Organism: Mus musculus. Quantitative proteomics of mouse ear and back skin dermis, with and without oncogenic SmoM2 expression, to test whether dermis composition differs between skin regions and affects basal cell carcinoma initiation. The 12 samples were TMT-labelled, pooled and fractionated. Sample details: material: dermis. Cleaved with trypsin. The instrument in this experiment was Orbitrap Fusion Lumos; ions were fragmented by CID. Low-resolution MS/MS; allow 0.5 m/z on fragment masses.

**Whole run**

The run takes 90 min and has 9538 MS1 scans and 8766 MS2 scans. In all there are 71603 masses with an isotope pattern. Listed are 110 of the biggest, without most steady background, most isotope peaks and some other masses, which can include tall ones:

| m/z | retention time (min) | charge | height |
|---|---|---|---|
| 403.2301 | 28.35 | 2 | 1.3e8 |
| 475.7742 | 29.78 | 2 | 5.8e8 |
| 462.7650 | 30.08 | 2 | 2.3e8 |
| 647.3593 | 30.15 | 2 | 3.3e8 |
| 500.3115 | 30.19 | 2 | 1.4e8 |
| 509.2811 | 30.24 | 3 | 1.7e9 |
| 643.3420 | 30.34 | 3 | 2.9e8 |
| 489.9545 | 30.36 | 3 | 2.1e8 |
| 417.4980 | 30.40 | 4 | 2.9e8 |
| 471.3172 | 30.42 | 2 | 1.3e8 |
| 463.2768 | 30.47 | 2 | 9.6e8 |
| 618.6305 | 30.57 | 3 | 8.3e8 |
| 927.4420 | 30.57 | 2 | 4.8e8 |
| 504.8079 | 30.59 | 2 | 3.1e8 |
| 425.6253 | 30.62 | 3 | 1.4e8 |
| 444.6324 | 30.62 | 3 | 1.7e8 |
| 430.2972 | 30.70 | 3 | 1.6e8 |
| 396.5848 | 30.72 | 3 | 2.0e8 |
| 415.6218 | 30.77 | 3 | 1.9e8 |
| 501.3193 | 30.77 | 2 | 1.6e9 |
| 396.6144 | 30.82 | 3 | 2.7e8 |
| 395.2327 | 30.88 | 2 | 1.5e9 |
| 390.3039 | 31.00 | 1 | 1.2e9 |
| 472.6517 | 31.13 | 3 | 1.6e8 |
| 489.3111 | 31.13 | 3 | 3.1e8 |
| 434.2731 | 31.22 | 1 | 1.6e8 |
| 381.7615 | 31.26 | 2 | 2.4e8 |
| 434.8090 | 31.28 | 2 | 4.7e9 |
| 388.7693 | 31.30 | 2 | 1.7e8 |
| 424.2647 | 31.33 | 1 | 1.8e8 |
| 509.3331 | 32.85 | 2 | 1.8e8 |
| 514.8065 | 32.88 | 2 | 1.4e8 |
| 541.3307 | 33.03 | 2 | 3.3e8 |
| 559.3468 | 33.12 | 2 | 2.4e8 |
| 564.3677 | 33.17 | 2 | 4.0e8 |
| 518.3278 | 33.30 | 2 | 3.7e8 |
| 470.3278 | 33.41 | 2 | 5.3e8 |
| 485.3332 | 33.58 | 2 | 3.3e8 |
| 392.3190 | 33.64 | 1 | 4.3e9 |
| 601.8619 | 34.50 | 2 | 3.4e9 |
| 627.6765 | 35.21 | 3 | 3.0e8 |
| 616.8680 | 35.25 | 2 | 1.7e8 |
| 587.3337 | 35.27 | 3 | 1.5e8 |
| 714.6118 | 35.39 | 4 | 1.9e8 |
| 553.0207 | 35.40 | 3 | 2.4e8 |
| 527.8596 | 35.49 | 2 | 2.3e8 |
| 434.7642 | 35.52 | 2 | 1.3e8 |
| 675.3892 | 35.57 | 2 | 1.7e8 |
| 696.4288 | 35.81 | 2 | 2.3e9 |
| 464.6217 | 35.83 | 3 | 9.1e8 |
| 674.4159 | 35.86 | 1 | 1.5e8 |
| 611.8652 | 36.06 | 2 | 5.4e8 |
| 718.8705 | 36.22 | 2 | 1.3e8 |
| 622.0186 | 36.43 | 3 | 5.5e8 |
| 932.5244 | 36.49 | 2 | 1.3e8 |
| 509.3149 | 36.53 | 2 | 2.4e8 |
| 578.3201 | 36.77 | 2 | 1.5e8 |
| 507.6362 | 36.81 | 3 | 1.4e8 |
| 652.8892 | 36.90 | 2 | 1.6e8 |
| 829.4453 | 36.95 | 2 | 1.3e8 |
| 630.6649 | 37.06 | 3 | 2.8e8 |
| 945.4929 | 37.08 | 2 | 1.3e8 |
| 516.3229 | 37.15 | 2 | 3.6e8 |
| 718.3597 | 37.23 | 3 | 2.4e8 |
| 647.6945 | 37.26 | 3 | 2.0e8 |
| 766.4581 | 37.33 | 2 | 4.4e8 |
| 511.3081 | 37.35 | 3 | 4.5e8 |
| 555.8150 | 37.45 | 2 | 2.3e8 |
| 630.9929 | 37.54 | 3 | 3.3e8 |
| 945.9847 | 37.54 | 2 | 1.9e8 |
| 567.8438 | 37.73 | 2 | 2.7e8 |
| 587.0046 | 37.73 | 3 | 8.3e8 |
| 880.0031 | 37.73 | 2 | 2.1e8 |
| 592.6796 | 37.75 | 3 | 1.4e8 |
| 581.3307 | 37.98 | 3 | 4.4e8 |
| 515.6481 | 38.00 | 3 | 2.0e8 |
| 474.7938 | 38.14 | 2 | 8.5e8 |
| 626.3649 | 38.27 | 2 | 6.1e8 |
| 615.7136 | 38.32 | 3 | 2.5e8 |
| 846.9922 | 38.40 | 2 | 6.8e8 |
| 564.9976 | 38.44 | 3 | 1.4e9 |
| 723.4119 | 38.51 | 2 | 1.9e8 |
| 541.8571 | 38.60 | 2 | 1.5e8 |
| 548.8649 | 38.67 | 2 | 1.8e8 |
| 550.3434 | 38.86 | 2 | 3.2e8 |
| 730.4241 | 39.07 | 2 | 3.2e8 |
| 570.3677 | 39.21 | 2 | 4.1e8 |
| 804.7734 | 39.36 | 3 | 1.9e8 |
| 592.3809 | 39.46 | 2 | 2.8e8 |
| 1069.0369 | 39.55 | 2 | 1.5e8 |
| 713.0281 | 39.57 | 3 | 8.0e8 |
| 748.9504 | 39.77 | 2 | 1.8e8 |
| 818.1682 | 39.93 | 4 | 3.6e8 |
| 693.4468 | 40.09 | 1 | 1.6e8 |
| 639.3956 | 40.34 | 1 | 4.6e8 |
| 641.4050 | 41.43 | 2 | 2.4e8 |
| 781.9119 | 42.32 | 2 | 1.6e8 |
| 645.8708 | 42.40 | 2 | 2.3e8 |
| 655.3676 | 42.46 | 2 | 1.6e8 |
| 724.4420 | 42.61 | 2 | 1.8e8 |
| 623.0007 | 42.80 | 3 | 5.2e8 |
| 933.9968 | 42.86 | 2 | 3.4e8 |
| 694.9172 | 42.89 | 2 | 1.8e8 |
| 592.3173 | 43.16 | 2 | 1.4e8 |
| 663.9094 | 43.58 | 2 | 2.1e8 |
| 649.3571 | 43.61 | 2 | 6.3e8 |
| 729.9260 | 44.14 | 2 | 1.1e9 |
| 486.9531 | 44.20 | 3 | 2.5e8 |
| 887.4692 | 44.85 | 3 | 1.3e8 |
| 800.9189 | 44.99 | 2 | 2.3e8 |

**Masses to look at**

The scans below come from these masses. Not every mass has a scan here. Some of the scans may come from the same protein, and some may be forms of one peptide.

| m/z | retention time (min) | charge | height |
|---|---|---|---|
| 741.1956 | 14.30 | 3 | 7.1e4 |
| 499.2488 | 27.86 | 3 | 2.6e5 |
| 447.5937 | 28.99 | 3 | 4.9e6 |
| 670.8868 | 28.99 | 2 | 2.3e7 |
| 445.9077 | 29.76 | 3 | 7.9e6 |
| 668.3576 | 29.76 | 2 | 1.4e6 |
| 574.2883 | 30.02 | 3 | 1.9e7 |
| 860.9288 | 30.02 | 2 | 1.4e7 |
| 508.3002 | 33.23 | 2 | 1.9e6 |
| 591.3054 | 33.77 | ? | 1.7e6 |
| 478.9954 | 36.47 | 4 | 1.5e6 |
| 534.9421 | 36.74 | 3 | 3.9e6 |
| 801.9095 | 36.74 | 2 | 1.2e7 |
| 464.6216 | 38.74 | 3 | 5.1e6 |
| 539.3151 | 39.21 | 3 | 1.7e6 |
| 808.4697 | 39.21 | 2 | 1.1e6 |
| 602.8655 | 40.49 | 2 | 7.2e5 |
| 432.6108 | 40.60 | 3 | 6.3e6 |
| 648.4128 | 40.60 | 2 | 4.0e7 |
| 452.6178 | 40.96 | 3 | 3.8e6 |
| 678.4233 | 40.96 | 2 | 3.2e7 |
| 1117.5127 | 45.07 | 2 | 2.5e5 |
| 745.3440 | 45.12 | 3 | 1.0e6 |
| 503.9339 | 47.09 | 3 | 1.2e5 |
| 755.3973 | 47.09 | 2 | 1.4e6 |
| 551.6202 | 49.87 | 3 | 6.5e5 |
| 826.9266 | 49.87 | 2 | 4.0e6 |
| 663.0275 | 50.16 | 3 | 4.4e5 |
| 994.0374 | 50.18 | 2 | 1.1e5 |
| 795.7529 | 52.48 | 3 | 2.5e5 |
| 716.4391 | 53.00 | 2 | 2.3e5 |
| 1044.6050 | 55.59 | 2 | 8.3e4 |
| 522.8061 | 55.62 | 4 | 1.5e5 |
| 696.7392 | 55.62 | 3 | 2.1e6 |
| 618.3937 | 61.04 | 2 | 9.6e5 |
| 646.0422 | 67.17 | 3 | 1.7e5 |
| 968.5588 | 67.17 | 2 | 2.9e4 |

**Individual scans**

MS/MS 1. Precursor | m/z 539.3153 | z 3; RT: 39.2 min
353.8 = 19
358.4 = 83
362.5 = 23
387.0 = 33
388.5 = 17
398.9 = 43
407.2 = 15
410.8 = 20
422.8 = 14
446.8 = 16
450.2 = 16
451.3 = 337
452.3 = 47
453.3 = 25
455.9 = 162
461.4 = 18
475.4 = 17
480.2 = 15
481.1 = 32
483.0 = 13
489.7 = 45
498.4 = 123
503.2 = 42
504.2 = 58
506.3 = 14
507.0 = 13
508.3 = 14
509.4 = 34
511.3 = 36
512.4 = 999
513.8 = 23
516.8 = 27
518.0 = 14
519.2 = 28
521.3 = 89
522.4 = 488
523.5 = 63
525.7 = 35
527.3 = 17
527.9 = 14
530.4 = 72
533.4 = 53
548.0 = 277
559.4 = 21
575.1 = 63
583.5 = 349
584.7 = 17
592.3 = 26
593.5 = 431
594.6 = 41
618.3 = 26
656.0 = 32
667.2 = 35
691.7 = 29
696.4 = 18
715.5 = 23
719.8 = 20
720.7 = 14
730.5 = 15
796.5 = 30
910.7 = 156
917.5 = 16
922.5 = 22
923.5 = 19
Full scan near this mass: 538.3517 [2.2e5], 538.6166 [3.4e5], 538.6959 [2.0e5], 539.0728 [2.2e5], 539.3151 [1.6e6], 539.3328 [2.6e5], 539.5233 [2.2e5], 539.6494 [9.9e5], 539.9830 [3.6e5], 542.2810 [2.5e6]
Assignments:
mz,ion
451.3,y1 +K[TMTpro]
522.4,y2 +A
593.5,y3 +A
410.8,y5²⁺ +NI
667.2,b3 +[TMTpro]-AQY
796.5,b4 +E
910.7,b5 +N
455.9,b5²⁺
512.4,b6²⁺ +I
583.5,b8²⁺ +AA
548.0,b7²⁺ or y7-H2O²⁺
452.3,y1+i
523.5,y2+i
594.6,y3+i
Peptide call: [TMTpro]-AQYENIAAK[TMTpro]
P(correct): 99%
Alternative assignments: none close
From: Peripherin (Prph, P15331)

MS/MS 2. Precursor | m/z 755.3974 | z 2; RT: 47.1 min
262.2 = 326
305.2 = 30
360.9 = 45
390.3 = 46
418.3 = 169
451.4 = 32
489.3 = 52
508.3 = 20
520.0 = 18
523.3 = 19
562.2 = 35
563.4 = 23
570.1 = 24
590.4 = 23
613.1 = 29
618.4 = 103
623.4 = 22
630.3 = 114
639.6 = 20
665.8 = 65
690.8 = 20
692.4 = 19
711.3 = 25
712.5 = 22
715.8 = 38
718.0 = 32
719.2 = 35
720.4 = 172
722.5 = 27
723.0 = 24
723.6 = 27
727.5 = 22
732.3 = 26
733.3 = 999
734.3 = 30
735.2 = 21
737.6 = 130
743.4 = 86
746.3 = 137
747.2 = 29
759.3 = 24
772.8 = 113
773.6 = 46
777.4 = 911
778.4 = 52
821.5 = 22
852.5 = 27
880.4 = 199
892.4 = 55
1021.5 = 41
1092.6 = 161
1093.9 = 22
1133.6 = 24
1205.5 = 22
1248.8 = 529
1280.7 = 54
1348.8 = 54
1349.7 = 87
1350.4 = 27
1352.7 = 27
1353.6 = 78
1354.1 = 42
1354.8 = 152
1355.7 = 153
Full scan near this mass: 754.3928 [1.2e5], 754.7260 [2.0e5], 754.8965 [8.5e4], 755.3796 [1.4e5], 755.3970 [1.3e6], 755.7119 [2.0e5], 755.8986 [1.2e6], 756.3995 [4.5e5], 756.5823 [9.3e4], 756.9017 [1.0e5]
Assignments:
mz,ion
262.2,y2 +SR
630.3,y6
777.4,y7 +F
892.4,y8 +D
1021.5,y9 +E
1092.6,y10 +A
418.3,b1 +[TMTpro]-I
489.3,b2 +A
618.4,b3 +E
733.3,b4 +D
880.4,b5 +F
1133.6,b8 +PGV
1248.8,b9 +D
759.3,y7-H2O
390.3,a1
590.4,a3
852.5,a5
746.3,p-H2O²⁺
734.3,b4+i
778.4,y7+i
Peptide call: [TMTpro]-IAEDFPGVDSR
P(correct): 99%
Alternative assignments: none close
From: Stromelysin-1 (Mmp3, P28862)

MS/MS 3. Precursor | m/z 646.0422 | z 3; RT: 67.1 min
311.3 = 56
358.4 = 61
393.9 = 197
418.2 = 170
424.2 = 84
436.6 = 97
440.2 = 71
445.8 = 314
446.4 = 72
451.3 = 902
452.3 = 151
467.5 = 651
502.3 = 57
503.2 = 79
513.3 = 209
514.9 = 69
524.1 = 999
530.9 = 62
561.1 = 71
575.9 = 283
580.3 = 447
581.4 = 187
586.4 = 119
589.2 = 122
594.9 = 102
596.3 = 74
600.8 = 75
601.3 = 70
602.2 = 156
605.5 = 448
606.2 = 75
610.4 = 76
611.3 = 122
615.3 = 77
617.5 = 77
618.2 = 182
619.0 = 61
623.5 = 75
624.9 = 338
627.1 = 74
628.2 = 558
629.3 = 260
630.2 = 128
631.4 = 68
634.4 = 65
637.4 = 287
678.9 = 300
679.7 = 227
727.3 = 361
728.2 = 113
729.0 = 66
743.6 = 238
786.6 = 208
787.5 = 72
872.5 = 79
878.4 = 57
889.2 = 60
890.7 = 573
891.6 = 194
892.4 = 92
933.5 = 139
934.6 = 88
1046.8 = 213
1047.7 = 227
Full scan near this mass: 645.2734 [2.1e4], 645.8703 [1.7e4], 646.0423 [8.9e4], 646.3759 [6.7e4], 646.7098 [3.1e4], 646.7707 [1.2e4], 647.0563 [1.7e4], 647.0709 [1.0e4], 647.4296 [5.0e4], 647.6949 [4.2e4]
Assignments:
mz,ion
451.3,y1 +K[TMTpro]
580.3,y2 +E
727.3,y3 +M[Oxidation]
890.7,y4 +Y
445.8,y4²⁺
502.3,y5²⁺ +L
575.9,y6²⁺ +F
611.3,y7²⁺ +A
418.2,b1 +[TMTpro]-L
786.6,b5
393.9,b5²⁺
933.5,b6 +F
467.5,b6²⁺
1046.8,b7 +L
524.1,b7²⁺
605.5,b8²⁺ +Y
678.9,b9²⁺ +M[Oxidation]
743.6,b10²⁺ +E
872.5,y4-H2O
514.9,b7-H2O²⁺
596.3,b8-H2O²⁺
602.2,b3 or y7-H2O²⁺
452.3,y1+i
581.4,y2+i
728.2,y3+i
787.5,b5+i
891.6,y4+i
934.6,b6+i
Peptide call: [TMTpro]-LPSLAFLYM[Oxidation]EK[TMTpro]
P(correct): 99%
Alternative assignments: none close
From: Prolargin (Prelp, Q9JK53)

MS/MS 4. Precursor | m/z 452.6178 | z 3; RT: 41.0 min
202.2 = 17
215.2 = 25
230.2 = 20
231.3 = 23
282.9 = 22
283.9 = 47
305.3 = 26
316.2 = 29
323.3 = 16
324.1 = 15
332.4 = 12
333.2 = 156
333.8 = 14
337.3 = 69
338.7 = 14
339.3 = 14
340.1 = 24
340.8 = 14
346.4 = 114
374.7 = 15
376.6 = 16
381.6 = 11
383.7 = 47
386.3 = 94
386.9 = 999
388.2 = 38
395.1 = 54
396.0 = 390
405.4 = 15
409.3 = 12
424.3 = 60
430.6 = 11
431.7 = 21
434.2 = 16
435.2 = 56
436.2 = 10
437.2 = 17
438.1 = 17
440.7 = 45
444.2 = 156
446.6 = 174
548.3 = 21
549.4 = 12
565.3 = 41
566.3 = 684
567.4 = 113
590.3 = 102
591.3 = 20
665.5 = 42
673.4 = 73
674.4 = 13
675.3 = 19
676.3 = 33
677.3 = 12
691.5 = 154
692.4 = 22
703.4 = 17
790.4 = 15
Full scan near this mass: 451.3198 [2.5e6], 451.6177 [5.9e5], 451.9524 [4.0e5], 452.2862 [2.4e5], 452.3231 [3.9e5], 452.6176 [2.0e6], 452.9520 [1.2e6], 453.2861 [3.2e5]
Assignments:
mz,ion
566.3,y2 +DK[TMTpro]
665.5,y3 +V
333.2,y3²⁺
383.7,y4²⁺ +T
590.3,b3 +[TMTpro]-ATL
691.5,b4 +T
346.4,b4²⁺
396.0,b5²⁺ +V
548.3,y2-H2O
673.4,b4-H2O
386.9,b5-H2O²⁺
444.2,b6-H2O²⁺
446.6,p-H2O³⁺
567.4,y2+i
591.3,b3+i
674.4,b4-H2O+i
692.4,b4+i
Peptide call: [TMTpro]-ATLTVDK[TMTpro]
P(correct): 95%
Alternative assignments: none close
From: Ig heavy chain V region TEPC 1017 (P03980) (or a close relative)

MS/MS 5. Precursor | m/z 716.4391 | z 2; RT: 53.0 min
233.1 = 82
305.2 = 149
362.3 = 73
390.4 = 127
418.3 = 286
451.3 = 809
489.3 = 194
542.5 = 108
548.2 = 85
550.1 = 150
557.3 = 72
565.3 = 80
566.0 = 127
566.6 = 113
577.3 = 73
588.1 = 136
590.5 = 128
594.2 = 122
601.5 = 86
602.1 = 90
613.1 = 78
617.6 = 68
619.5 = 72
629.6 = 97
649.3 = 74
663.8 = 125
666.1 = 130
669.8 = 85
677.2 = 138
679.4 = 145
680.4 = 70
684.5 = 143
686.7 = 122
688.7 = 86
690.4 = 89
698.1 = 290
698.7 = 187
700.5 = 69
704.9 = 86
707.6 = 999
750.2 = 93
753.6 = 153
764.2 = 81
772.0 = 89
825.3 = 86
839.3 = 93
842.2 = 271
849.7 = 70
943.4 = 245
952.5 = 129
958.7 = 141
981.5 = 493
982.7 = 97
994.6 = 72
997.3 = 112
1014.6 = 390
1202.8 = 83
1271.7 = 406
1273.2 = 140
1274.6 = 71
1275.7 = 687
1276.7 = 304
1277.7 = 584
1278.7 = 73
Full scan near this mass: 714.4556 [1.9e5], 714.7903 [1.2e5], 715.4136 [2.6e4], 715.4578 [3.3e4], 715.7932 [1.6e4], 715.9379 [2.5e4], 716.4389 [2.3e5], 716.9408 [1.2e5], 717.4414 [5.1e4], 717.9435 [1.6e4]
Assignments:
mz,ion
451.3,y1 +K[TMTpro]
679.4,y3 +LD
943.4,y5 +TY
1014.6,y6 +A
418.3,b1 +[TMTpro]-L
489.3,b2 +A
753.6,b4 +TY
981.5,b6 +LD
390.4,a1
707.6,p-H2O²⁺
680.4,y3+i
Peptide call: [TMTpro]-LATYLDK[TMTpro]
P(correct): 99%
Alternative assignments: none close
From: Keratin, type I cytoskeletal 14 (Krt14, Q61781) (or a close relative)

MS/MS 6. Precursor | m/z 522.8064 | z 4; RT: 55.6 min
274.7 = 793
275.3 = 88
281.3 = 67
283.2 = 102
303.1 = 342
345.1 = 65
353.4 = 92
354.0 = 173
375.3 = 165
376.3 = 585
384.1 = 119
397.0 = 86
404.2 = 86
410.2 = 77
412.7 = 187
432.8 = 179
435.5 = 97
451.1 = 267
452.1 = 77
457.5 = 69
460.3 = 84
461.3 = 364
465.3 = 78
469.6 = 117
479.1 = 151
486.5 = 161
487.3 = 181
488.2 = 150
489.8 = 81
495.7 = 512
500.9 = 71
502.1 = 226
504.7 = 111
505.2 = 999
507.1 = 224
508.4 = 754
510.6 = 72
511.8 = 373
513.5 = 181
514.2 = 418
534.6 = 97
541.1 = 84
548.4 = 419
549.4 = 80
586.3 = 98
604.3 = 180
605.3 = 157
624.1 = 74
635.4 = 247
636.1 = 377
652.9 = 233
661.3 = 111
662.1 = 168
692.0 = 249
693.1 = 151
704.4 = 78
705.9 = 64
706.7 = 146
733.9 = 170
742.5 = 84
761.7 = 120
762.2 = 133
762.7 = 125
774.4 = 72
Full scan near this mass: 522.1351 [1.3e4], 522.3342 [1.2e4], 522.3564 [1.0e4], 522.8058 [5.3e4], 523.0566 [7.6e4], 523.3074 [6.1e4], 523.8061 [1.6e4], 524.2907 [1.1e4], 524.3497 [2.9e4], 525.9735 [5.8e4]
Assignments:
mz,ion
451.1,y1 +K[TMTpro]
548.4,y2 +P
274.7,y2²⁺
410.2,y5²⁺ +LTG
661.3,y10²⁺
404.2,b1 +[TMTpro]-V
604.3,b3 +VT
635.4,b9²⁺
692.0,b10²⁺ +L
742.5,b11²⁺ +T
586.3,b3-H2O
376.3,a1
452.1,y1+i
549.4,y2+i
Peptide call: [TMTpro]-VVTYGM[Oxidation]ANLLTGPK[TMTpro]
P(correct): 99%
Alternative assignments: none close
From: Synaptic vesicle membrane protein VAT-1 homolog (Vat1, Q62465)

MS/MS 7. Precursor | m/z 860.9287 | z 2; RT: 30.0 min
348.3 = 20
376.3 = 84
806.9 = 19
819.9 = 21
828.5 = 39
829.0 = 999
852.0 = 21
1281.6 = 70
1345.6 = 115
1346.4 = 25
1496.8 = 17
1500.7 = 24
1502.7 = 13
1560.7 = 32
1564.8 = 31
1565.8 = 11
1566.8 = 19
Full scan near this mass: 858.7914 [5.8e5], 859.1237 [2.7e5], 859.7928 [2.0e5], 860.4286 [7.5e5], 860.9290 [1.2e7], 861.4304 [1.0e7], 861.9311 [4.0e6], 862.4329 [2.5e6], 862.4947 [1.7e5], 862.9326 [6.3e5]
Assignments:
mz,ion
1345.6,y13
376.3,b1 +[TMTpro]-A
348.3,a1
852.0,p-H2O²⁺
1346.4,y13+i
Peptide call: [TMTpro]-APSTYGGM[Oxidation]SVTSSR
P(correct): 60%
Alternative assignments: another sequence or form (40%)
From: Keratin, type I cytoskeletal 14 (Krt14, Q61781) (or a close relative), if the peptide is right

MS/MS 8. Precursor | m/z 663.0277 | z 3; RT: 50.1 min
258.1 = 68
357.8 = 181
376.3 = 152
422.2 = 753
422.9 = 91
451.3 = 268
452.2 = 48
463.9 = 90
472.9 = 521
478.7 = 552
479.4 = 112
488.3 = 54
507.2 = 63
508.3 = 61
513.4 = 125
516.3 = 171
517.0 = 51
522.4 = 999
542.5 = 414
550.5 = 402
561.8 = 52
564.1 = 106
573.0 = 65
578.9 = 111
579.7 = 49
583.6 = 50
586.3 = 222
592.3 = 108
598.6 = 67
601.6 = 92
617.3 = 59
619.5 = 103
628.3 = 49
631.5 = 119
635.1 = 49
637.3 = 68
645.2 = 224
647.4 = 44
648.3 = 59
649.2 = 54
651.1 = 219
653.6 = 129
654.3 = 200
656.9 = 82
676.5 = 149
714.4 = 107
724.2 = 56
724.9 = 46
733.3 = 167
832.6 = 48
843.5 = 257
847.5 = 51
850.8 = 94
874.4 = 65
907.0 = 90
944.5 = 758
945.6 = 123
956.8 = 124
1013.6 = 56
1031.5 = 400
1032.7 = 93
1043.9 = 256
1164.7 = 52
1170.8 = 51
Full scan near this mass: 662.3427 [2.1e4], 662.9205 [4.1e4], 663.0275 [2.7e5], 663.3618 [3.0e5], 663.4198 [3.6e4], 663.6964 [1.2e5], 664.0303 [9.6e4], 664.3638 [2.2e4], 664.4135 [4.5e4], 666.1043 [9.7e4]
Assignments:
mz,ion
488.3,y4
617.3,y5 +E
847.5,y7 +TE
944.5,y8 +P
472.9,y8²⁺
1031.5,y9 +S
516.3,y9²⁺
573.0,y10²⁺ +L
637.3,y11²⁺ +E
376.3,b1 +[TMTpro]-A
586.3,b3 +PL
714.4,b4 +Q
843.5,b5 +E
422.2,b5²⁺
956.8,b6 +L
478.7,b6²⁺
522.4,b7²⁺ +S
850.8,b13²⁺
907.0,b14²⁺ +L
463.9,y8-H2O²⁺
1013.6,y9-H2O
507.2,y9-H2O²⁺
628.3,y11-H2O²⁺
513.4,b7-H2O²⁺
561.8,b8-H2O²⁺
945.6,y8+i
1032.7,y9+i
Peptide call: [TMTpro]-APLQELSPTEEEALR
P(correct): 99%
Alternative assignments: none close
From: 4-hydroxy-2-oxoglutarate aldolase, mitochondrial (Hoga1, Q9DCU9)

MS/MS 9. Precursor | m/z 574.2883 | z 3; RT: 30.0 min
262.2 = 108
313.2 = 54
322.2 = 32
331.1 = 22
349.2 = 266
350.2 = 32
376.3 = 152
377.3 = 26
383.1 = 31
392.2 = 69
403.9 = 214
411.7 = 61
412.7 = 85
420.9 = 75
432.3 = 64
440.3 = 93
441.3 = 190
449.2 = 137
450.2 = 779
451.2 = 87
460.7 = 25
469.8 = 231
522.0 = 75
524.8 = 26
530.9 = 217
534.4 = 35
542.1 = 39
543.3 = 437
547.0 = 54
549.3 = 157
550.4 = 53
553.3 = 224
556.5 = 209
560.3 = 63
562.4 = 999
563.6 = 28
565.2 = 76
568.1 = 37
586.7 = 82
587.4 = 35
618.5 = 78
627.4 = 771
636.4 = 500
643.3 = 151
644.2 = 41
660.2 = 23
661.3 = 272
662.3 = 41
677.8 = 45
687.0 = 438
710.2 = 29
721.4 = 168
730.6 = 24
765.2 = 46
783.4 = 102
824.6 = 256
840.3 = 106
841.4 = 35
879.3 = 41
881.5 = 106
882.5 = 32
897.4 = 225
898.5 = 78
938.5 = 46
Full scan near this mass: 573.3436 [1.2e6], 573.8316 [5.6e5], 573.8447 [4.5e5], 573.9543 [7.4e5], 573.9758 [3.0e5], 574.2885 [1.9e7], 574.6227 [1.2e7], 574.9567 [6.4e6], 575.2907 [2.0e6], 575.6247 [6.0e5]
Assignments:
mz,ion
262.2,y2 +SR
349.2,y3 +S
450.2,y4 +T
549.3,y5 +V
783.4,y7 +M[Oxidation]S
392.2,y7²⁺
840.3,y8 +G
420.9,y8²⁺
897.4,y9 +G
449.2,y9²⁺
530.9,y10²⁺ +Y
376.3,b1 +[TMTpro]-A
560.3,b3 +PS
661.3,b4 +T
881.5,b6 +YG
938.5,b7 +G
469.8,b7²⁺
543.3,b8²⁺ +M[Oxidation]
586.7,b9²⁺ +S
687.0,b11²⁺ +VT
440.3,y9-H2O²⁺
643.3,b4-H2O
627.4,b10-H2O²⁺
721.4,b12-H2O²⁺
636.4,b10²⁺ or y6
350.2,y3+i
377.3,b1+i
451.2,y4+i
550.4,y5+i
644.2,b4-H2O+i
662.3,b4+i
841.4,y8+i
882.5,b6+i
898.5,y9+i
Peptide call: [TMTpro]-APSTYGGM[Oxidation]SVTSSR
P(correct): 99%
Alternative assignments: none close
From: Keratin, type I cytoskeletal 14 (Krt14, Q61781) (or a close relative)

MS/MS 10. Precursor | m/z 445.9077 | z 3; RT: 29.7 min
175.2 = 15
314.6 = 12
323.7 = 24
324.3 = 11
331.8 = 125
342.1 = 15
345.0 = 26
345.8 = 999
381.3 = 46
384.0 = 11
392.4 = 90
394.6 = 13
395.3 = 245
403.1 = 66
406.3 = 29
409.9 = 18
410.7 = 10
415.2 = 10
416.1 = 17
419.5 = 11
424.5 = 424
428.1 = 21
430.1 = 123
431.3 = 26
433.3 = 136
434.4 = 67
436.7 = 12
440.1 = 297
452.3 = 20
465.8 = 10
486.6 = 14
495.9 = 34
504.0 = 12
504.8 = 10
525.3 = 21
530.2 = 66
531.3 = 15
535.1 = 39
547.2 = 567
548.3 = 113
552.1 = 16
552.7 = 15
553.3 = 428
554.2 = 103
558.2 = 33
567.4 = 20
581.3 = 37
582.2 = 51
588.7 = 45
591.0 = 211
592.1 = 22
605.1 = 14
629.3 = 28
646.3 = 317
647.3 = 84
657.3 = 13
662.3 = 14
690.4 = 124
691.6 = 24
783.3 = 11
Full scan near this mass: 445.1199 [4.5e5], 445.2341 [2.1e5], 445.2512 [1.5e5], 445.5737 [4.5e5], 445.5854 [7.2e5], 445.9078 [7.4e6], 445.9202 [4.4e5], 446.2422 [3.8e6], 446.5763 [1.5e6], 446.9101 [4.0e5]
Assignments:
mz,ion
433.3,y4
547.2,y5 +N
646.3,y6 +V
323.7,y6²⁺
392.4,y7²⁺ +H
406.3,b1 +[TMTpro]-T
553.3,b2 +F
690.4,b3 +H
345.8,b3²⁺
395.3,b4²⁺ +V
495.9,b6²⁺ +NS
581.3,b8²⁺ +GN
530.2,y5-NH3
629.3,y6-NH3
525.3,a2
440.1,p-H2O³⁺
531.3,y5-NH3+i
548.3,y5+i
554.2,b2+i
647.3,y6+i
691.6,b3+i
Peptide call: [TMTpro]-TFHVNSGNR
P(correct): 99%
Alternative assignments: none close
From: Pregnancy zone protein (Pzp, Q61838)

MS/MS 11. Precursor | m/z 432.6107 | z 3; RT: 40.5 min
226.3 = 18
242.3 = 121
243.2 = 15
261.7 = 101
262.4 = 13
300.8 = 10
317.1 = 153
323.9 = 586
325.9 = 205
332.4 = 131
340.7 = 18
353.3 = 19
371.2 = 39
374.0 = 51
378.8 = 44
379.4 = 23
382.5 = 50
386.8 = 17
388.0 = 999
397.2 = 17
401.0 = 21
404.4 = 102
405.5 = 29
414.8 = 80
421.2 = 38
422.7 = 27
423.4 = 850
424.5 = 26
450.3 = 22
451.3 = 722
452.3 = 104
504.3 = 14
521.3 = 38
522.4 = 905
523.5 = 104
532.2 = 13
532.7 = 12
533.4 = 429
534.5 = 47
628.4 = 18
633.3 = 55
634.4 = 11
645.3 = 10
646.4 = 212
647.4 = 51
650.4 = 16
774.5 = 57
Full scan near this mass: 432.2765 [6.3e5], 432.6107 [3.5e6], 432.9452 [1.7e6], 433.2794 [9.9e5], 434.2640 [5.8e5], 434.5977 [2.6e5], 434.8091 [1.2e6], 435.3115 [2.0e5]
Assignments:
mz,ion
451.3,y1 +K[TMTpro]
522.4,y2 +A
261.7,y2²⁺
325.9,y4²⁺ +AG
382.5,y5²⁺ +L
404.4,b1 +[TMTpro]-V
533.4,b2 +E
646.4,b3 +L
323.9,b3²⁺
774.5,b5 +AG
388.0,b5²⁺
423.4,b6²⁺ +A
378.8,b5-H2O²⁺
405.5,b1+i
452.3,y1+i
523.5,y2+i
534.5,b2+i
647.4,b3+i
Peptide call: [TMTpro]-VELAGAK[TMTpro]
P(correct): 95%
Alternative assignments: none close
From: Septin-9 (Septin9, Q80UG5)

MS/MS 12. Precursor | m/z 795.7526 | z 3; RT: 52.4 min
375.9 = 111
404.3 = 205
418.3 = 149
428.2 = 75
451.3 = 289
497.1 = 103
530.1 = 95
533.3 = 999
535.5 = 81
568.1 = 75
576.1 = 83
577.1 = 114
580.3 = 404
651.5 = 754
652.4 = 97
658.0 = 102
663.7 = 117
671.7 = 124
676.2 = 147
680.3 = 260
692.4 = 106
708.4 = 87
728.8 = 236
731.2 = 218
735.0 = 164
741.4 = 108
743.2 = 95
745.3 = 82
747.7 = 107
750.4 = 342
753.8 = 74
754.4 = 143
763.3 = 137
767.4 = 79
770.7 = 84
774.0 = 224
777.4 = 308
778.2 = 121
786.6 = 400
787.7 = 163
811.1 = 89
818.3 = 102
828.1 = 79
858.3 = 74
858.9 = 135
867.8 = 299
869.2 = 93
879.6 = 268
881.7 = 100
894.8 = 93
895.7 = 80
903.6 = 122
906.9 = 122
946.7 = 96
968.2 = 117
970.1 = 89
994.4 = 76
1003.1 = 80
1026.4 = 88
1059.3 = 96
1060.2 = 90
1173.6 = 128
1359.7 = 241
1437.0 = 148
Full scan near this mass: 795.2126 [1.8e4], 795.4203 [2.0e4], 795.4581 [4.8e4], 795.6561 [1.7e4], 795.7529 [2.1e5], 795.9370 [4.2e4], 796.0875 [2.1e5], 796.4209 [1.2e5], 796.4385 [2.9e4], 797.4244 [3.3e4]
Assignments:
mz,ion
451.3,y1 +K[TMTpro]
580.3,y2 +E
651.5,y3 +A
750.4,y4 +V
375.9,y4²⁺
879.6,y5 +E
1026.4,y6 +F
663.7,y9²⁺ +NN[Deamidated]A
777.4,y11²⁺ +NL
828.1,y12²⁺ +T
731.2,b4
1059.3,b7 +TNL
1173.6,b8 +N
1359.7,b10 +N[Deamidated]A
680.3,b10²⁺
753.8,b11²⁺ +F
818.3,b12²⁺ +E
867.8,b13²⁺ +V
903.6,b14²⁺ +A
968.2,b15²⁺ +E
858.9,b13-H2O²⁺
652.4,y3+i
Peptide call: [TMTpro]-DDPVTNLNN[Deamidated]AFEVAEK[TMTpro]
P(correct): 80%
Alternative assignments: [TMTpro]-DDPVTNLN[Deamidated]NAFEVAEK[TMTpro] (15%)
Same sequence; the site is what is uncertain.
From: Alpha-actinin-4 (Actn4, P57780)

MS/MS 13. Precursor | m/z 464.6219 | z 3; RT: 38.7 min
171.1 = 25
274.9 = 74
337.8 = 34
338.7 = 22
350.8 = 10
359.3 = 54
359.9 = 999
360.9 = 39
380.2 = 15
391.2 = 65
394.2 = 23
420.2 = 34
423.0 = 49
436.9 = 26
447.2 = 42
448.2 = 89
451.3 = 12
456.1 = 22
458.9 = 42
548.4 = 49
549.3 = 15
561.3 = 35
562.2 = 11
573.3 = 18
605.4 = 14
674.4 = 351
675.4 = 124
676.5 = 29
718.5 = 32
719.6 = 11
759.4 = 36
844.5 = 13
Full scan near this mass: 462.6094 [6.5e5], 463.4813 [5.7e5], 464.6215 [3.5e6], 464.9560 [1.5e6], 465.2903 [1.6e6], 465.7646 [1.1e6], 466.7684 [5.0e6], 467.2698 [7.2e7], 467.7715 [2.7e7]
Assignments:
mz,ion
548.4,y2 +PK[TMTpro]
274.9,y2²⁺
759.4,y4 +NP
844.5,b5
423.0,b5²⁺
458.9,p-H2O³⁺
549.3,y2+i
Peptide call: [TMTpro]-QLSNPPK[TMTpro]
P(correct): 60%
Alternative assignments: [TMTpro]-GPSGIQPK[TMTpro] (5%); another sequence or form (35%)
More than one sequence is compatible with the scan.
From: Pro-epidermal growth factor (Egf, P01132), if the peptide is right

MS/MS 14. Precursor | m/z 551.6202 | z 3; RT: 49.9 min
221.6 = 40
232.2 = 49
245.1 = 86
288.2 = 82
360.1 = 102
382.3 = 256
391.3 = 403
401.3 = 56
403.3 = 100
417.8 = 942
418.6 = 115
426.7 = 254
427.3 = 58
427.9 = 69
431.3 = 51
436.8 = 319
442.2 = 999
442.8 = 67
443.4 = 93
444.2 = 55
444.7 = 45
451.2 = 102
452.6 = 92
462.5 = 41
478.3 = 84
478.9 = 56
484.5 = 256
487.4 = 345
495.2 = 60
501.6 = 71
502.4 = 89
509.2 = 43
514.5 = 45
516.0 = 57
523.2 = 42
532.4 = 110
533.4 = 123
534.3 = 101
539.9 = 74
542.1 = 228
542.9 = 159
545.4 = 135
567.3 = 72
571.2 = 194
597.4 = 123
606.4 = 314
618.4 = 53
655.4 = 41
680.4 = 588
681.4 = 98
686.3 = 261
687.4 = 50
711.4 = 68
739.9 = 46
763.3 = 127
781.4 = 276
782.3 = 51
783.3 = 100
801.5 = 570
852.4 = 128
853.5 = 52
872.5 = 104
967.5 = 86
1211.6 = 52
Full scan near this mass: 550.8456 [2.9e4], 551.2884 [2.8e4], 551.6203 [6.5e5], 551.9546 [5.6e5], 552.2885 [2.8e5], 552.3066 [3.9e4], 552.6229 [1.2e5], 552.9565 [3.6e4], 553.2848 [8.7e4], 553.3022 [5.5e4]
Assignments:
mz,ion
232.2,y2 +GR
442.2,y4 +PL
221.6,y4²⁺
571.2,y5 +E
686.3,y6 +D
801.5,y7 +D
401.3,y7²⁺
872.5,y8 +A
436.8,y8²⁺
487.4,y9²⁺ +T
567.3,b2 +[TMTpro]-FD
680.4,b3 +I
781.4,b4 +T
391.3,b4²⁺
852.4,b5 +A
426.7,b5²⁺
967.5,b6 +D
484.5,b6²⁺
542.1,b7²⁺ +D
1211.6,b8 +E
606.4,b8²⁺
711.4,b10²⁺ +PL
739.9,b11²⁺ +G
478.3,y9-H2O²⁺
763.3,b4-H2O
597.4,b8-H2O²⁺
681.4,b3+i
687.4,y6+i
782.3,b4+i
853.5,b5+i
Peptide call: [TMTpro]-FDITADDEPLGR
P(correct): 99%
Alternative assignments: none close
From: Peptidyl-prolyl cis-trans isomerase A (Ppia, P17742)

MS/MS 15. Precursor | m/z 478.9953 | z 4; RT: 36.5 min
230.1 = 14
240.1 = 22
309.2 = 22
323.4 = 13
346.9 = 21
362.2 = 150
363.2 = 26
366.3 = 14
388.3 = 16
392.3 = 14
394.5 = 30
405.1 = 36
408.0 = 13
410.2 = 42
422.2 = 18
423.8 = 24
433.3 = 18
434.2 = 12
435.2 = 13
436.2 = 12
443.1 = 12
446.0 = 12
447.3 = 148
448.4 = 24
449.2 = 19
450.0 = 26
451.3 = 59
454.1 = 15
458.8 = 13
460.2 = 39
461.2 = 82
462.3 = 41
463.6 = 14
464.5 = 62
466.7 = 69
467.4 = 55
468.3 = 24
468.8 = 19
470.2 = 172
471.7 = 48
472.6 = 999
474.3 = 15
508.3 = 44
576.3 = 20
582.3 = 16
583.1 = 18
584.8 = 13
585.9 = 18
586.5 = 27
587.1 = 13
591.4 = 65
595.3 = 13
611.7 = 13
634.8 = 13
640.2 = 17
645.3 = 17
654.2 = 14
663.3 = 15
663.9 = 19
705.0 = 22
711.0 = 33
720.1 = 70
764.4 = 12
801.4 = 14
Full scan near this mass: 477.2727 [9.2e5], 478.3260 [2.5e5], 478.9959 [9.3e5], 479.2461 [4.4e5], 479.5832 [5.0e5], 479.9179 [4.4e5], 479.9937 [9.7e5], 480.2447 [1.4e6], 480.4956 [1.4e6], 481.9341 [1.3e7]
Assignments: -
Peptide call: no confident match

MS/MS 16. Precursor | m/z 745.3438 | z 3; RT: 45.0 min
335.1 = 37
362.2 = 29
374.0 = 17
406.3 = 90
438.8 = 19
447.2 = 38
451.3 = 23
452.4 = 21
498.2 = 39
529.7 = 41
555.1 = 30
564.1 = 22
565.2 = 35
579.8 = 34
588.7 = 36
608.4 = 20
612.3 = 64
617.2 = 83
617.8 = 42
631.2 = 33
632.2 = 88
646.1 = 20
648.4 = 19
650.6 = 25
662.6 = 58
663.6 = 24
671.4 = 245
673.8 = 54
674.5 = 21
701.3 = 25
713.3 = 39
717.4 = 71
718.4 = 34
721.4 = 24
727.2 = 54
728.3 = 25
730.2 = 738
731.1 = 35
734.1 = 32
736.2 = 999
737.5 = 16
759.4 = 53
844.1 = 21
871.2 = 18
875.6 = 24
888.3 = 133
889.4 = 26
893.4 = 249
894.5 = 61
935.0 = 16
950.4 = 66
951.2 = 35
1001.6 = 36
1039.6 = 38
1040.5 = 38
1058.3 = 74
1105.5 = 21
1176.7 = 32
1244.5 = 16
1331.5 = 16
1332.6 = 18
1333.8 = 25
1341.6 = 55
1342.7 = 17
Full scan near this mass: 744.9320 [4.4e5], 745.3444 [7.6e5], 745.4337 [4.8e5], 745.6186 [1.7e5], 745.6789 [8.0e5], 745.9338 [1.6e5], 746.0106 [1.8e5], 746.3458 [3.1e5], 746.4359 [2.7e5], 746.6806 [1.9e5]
Assignments:
mz,ion
335.1,y2 +C[Carbamidomethyl]R
498.2,y3 +Y
612.3,y4 +N
759.4,y5 +M[Oxidation]
888.3,y6 +E
1001.6,y7 +L
1058.3,y8 +G
529.7,y8²⁺
565.2,y9²⁺ +A
1244.5,y10 +D
1341.6,y11 +P
671.4,y11²⁺
406.3,b1 +[TMTpro]-T
632.2,b3 +PE
893.4,b5 +NF
1105.5,b7 +PD
1176.7,b8 +A
617.2,b9²⁺ +G
950.4,b14²⁺
736.2,y12-H2O²⁺ or y12-NH3²⁺
889.4,y6+i
894.5,b5+i
1342.7,y11+i
Peptide call: [TMTpro]-TPENFPDAGLEM[Oxidation]NYC[Carbamidomethyl]R
P(correct): 99%
Alternative assignments: none close
From: Plasminogen (Plg, P20918)

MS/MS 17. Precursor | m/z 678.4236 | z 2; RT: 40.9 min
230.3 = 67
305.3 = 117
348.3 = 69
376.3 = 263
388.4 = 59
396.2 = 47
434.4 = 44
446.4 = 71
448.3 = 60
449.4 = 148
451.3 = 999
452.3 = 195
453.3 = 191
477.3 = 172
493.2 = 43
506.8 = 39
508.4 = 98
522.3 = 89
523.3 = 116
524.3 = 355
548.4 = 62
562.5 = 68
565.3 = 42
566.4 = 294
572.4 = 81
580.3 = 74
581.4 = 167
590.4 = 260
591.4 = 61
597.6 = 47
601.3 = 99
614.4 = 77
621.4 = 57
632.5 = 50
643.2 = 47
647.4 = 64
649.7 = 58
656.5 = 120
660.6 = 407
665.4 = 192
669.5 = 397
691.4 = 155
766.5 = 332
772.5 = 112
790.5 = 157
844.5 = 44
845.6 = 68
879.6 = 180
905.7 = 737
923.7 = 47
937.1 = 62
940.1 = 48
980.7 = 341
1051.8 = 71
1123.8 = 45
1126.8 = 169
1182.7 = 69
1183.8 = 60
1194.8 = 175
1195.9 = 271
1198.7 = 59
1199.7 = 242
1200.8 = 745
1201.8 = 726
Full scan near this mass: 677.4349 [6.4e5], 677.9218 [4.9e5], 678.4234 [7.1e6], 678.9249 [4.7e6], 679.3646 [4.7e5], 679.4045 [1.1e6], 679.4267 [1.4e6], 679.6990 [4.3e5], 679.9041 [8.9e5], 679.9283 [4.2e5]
The same neutral mass as scan 4, at another charge and at about the same time. Shared peaks include scan 4's b3, b4, y2 and y3.
Assignments:
mz,ion
451.3,y1 +K[TMTpro]
566.4,y2 +D
665.4,y3 +V
766.5,y4 +T
879.6,y5 +L
980.7,y6 +T
376.3,b1 +[TMTpro]-A
477.3,b2 +T
590.4,b3 +L
691.4,b4 +T
790.5,b5 +V
905.7,b6 +D
434.4,y1-NH3
548.4,y2-H2O
647.4,y3-H2O
572.4,b3-H2O
772.5,b5-H2O
348.3,a1
449.4,a2
562.5,a3
669.5,p-H2O²⁺
452.3,y1+i
591.4,b3+i
Peptide call: [TMTpro]-ATLTVDK[TMTpro]
P(correct): 99%
Alternative assignments: none close
From: Ig heavy chain V region TEPC 1017 (P03980) (or a close relative)

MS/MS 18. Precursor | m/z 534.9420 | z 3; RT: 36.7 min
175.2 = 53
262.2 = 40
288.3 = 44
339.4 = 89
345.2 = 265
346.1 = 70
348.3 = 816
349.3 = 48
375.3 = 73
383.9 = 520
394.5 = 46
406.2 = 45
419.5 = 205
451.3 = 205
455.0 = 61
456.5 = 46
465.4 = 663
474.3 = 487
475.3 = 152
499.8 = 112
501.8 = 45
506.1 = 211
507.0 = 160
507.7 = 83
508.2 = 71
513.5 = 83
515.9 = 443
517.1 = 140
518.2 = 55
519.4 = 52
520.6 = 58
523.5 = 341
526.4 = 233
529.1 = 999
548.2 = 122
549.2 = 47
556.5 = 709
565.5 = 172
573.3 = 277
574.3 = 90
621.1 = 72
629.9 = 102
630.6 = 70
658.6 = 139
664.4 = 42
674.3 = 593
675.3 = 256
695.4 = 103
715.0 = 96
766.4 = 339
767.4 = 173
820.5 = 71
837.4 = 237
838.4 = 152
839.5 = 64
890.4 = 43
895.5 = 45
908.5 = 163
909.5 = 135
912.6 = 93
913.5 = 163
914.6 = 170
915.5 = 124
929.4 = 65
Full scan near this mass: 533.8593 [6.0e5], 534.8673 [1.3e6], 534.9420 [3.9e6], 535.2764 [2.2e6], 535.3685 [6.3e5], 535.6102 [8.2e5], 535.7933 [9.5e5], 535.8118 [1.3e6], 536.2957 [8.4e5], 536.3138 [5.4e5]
Assignments:
mz,ion
175.2,y1 +R
288.3,y2 +I
345.2,y3 +G
474.3,y4 +E
573.3,y5 +V
674.3,y6 +T
837.4,y7 +Y
419.5,y7²⁺
908.5,y8 +A
455.0,y8²⁺
548.2,b2 +[TMTpro]-EN
695.4,b3 +M[Oxidation]
348.3,b3²⁺
766.4,b4 +A
383.9,b4²⁺
929.4,b5 +Y
465.4,b5²⁺
515.9,b6²⁺ +T
565.5,b7²⁺ +V
629.9,b8²⁺ +E
658.6,b9²⁺ +G
715.0,b10²⁺ +I
556.5,b7-H2O²⁺
406.2,a1
529.1,p-H2O³⁺
475.3,y4+i
549.2,b2+i
574.3,y5+i
675.3,y6+i
767.4,b4+i
838.4,y7+i
Peptide call: [TMTpro]-ENM[Oxidation]AYTVEGIR
P(correct): 99%
Alternative assignments: none close
From: Cytochrome b-c1 complex subunit 2, mitochondrial (Uqcrc2, Q9DB77)

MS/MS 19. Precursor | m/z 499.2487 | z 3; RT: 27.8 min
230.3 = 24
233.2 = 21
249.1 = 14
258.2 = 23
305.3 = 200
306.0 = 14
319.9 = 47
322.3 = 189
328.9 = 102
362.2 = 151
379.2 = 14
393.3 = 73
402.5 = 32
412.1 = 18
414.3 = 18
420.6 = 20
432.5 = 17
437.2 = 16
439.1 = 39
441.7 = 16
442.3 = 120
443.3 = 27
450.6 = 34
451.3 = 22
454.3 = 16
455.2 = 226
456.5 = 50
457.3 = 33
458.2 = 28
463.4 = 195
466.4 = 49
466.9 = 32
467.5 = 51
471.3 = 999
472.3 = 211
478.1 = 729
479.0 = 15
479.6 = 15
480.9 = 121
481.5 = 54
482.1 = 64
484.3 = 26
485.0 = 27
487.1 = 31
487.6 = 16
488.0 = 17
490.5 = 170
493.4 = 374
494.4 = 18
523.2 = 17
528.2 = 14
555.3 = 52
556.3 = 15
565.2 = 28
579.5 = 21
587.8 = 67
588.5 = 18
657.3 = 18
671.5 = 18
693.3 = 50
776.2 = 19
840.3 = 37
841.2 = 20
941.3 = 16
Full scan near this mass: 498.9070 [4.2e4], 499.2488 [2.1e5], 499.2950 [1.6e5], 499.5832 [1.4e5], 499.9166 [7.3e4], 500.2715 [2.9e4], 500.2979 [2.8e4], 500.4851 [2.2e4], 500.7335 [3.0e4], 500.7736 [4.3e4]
Assignments:
mz,ion
322.3,y2 +M[Oxidation]R
451.3,y3 +E
565.2,y4 +N
693.3,y5 +Q
840.3,y6 +M[Oxidation]
941.3,y7 +T
471.3,y7²⁺
442.3,b1 +[TMTpro]-H
555.3,b2 +L
328.9,b3²⁺ +T
466.4,b5²⁺ +M[Oxidation]Q
587.8,b7²⁺ +NE
493.4,p-H2O³⁺
443.3,b1+i
556.3,b2+i
841.2,y6+i
Peptide call: [TMTpro]-HLTM[Oxidation]QNEM[Oxidation]R
P(correct): 98%
Alternative assignments: none close
From: Plasminogen receptor (KT) (Plgrkt, Q9D3P8)

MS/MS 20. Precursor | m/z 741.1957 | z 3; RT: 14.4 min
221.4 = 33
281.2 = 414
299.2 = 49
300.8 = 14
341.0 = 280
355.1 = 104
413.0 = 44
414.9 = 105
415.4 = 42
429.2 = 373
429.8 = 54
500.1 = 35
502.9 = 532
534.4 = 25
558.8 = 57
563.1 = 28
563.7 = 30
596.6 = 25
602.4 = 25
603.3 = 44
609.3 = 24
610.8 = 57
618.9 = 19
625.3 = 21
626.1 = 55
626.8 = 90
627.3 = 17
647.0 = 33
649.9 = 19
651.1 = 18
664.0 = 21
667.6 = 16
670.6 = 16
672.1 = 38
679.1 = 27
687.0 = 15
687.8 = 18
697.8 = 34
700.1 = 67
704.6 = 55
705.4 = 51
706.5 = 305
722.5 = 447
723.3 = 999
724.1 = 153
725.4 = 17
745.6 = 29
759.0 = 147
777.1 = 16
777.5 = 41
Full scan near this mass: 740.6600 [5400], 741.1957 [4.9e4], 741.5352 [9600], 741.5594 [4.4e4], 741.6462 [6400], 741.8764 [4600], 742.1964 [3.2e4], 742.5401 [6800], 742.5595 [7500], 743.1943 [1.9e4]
Assignments: -
Peptide call: unassigned

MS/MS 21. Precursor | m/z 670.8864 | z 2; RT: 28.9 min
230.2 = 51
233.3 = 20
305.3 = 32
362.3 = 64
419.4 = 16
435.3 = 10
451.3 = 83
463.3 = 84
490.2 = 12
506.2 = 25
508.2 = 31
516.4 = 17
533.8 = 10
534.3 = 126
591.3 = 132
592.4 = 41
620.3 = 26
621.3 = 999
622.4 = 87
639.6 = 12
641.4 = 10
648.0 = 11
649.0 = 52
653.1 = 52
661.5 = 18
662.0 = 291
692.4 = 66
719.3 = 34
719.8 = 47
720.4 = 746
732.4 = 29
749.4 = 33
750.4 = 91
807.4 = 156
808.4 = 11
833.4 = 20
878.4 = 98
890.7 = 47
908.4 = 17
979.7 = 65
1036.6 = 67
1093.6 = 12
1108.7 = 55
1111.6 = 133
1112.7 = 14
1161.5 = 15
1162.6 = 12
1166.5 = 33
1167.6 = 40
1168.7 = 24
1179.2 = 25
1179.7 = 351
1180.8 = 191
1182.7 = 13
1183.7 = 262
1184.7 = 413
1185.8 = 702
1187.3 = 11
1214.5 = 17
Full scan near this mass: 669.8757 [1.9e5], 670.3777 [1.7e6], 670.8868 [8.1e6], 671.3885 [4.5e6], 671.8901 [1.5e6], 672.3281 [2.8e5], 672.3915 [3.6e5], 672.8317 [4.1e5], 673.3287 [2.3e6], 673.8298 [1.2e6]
Assignments:
mz,ion
508.2,y4
621.3,y5 +I
807.4,y6 +W
878.4,y7 +A
979.7,y8 +T
362.3,b1 +[TMTpro]-G
463.3,b2 +T
534.3,b3 +A
720.4,b4 +W
1166.5,b8
435.3,a2
506.2,a3
692.4,a4
662.0,p-H2O²⁺
622.4,y5+i
808.4,y6+i
Peptide call: [TMTpro]-GTAWIAVYR
P(correct): 98%
Alternative assignments: none close
From: RIKEN cDNA 7530416G11 gene (7530416G11Rik, J3QJX6)

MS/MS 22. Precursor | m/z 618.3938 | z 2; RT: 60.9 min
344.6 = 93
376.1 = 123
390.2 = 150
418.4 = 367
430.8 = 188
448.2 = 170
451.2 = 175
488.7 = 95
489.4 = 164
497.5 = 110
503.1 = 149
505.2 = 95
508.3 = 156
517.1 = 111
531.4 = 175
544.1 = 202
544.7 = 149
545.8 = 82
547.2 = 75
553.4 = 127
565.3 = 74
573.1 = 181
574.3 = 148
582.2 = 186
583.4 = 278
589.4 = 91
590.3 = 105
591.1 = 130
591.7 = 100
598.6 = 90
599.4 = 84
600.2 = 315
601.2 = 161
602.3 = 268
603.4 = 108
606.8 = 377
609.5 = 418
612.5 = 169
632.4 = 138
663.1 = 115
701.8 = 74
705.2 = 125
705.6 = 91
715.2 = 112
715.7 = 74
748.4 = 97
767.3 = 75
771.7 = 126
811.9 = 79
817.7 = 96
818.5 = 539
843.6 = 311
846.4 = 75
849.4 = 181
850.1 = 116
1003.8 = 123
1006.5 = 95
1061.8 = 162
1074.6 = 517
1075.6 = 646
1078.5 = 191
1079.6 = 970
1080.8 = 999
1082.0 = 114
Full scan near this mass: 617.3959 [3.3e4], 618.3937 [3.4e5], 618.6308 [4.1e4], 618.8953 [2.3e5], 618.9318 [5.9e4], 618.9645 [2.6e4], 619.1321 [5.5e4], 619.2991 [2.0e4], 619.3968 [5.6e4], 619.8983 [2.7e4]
Assignments:
mz,ion
818.5,y7
418.4,b1 +[TMTpro]-L
531.4,b2 +L
843.6,b5 +ALQ
1061.8,b7 +FA
390.2,a1
609.5,p-H2O²⁺
Peptide call: [TMTpro]-LLALQFAR
P(correct): 95%
Alternative assignments: none close
From: Epidermal retinol dehydrogenase 2 (Sdr16c5, Q7TQA3)

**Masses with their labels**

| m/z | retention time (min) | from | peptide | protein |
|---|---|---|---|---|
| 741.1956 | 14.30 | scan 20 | not assigned | - |
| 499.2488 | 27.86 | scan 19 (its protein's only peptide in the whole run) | [TMTpro]-HLTM[Oxidation]QNEM[Oxidation]R | Plgrkt (rests on one peptide) |
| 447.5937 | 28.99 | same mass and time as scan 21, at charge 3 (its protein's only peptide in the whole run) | [TMTpro]-GTAWIAVYR | RIKEN cDNA 7530416G11 gene (J3QJX6) (rests on one peptide) |
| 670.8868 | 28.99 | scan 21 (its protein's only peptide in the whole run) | [TMTpro]-GTAWIAVYR | RIKEN cDNA 7530416G11 gene (J3QJX6) (rests on one peptide) |
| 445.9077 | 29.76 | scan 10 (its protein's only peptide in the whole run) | [TMTpro]-TFHVNSGNR | Pzp (rests on one peptide) |
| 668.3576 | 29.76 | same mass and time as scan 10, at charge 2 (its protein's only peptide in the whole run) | [TMTpro]-TFHVNSGNR | Pzp (rests on one peptide) |
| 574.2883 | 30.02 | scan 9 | [TMTpro]-APSTYGGM[Oxidation]SVTSSR | Krt14 (or a close relative) |
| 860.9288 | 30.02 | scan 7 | [TMTpro]-APSTYGGM[Oxidation]SVTSSR (uncertain) | Krt14 (or a close relative), if the peptide is right |
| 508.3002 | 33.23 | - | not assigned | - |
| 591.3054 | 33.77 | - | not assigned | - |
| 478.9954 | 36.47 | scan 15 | not assigned | - |
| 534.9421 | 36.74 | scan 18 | [TMTpro]-ENM[Oxidation]AYTVEGIR | Uqcrc2 |
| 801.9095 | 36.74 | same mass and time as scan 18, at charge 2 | [TMTpro]-ENM[Oxidation]AYTVEGIR | Uqcrc2 |
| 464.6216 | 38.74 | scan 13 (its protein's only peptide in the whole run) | [TMTpro]-QLSNPPK[TMTpro] (uncertain) | Egf, if the peptide is right (rests on one peptide) |
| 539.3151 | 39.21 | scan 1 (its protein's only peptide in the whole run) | [TMTpro]-AQYENIAAK[TMTpro] | Prph (rests on one peptide) |
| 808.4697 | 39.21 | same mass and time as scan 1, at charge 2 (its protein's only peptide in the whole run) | [TMTpro]-AQYENIAAK[TMTpro] | Prph (rests on one peptide) |
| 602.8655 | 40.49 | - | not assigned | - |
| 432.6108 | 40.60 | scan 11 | [TMTpro]-VELAGAK[TMTpro] | Septin9 |
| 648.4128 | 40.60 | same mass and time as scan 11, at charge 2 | [TMTpro]-VELAGAK[TMTpro] | Septin9 |
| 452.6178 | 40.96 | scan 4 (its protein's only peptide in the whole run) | [TMTpro]-ATLTVDK[TMTpro] | Ig heavy chain V region TEPC 1017 (P03980) (or a close relative) (rests on one peptide) |
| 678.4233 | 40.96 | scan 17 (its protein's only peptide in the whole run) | [TMTpro]-ATLTVDK[TMTpro] | Ig heavy chain V region TEPC 1017 (P03980) (or a close relative) (rests on one peptide) |
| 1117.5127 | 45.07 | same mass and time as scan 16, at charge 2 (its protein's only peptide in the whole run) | [TMTpro]-TPENFPDAGLEM[Oxidation]NYC[Carbamidomethyl]R | Plg (rests on one peptide) |
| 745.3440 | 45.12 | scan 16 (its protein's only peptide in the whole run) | [TMTpro]-TPENFPDAGLEM[Oxidation]NYC[Carbamidomethyl]R | Plg (rests on one peptide) |
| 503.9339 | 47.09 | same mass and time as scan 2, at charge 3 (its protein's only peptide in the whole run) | [TMTpro]-IAEDFPGVDSR | Mmp3 (rests on one peptide) |
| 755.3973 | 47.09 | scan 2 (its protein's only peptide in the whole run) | [TMTpro]-IAEDFPGVDSR | Mmp3 (rests on one peptide) |
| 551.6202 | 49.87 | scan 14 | [TMTpro]-FDITADDEPLGR | Ppia |
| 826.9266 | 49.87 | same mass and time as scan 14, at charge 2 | [TMTpro]-FDITADDEPLGR | Ppia |
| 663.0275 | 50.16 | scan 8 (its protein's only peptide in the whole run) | [TMTpro]-APLQELSPTEEEALR | Hoga1 (rests on one peptide) |
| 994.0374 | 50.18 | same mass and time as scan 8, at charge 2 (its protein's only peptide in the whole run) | [TMTpro]-APLQELSPTEEEALR | Hoga1 (rests on one peptide) |
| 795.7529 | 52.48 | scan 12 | [TMTpro]-DDPVTNLNN[Deamidated]AFEVAEK[TMTpro] (site uncertain) | Actn4 |
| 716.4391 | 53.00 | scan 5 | [TMTpro]-LATYLDK[TMTpro] | Krt14 (or a close relative) |
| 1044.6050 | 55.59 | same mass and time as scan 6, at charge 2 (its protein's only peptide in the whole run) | [TMTpro]-VVTYGM[Oxidation]ANLLTGPK[TMTpro] | Vat1 (rests on one peptide) |
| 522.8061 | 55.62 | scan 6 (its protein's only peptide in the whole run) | [TMTpro]-VVTYGM[Oxidation]ANLLTGPK[TMTpro] | Vat1 (rests on one peptide) |
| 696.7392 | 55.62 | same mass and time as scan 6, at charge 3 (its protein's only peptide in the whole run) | [TMTpro]-VVTYGM[Oxidation]ANLLTGPK[TMTpro] | Vat1 (rests on one peptide) |
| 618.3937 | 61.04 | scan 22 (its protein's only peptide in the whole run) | [TMTpro]-LLALQFAR | Sdr16c5 (rests on one peptide) |
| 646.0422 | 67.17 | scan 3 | [TMTpro]-LPSLAFLYM[Oxidation]EK[TMTpro] | Prelp |
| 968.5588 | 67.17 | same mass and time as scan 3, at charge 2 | [TMTpro]-LPSLAFLYM[Oxidation]EK[TMTpro] | Prelp |

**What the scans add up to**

- Scans 5 and 9: 2 peptides of Keratin, type I cytoskeletal 14 (Krt14, Q61781). These scans cover residues 38-51 and 132-138 of its 484 residues. 1 of the peptides could also come from a close relative. Scan 7 may belong here too.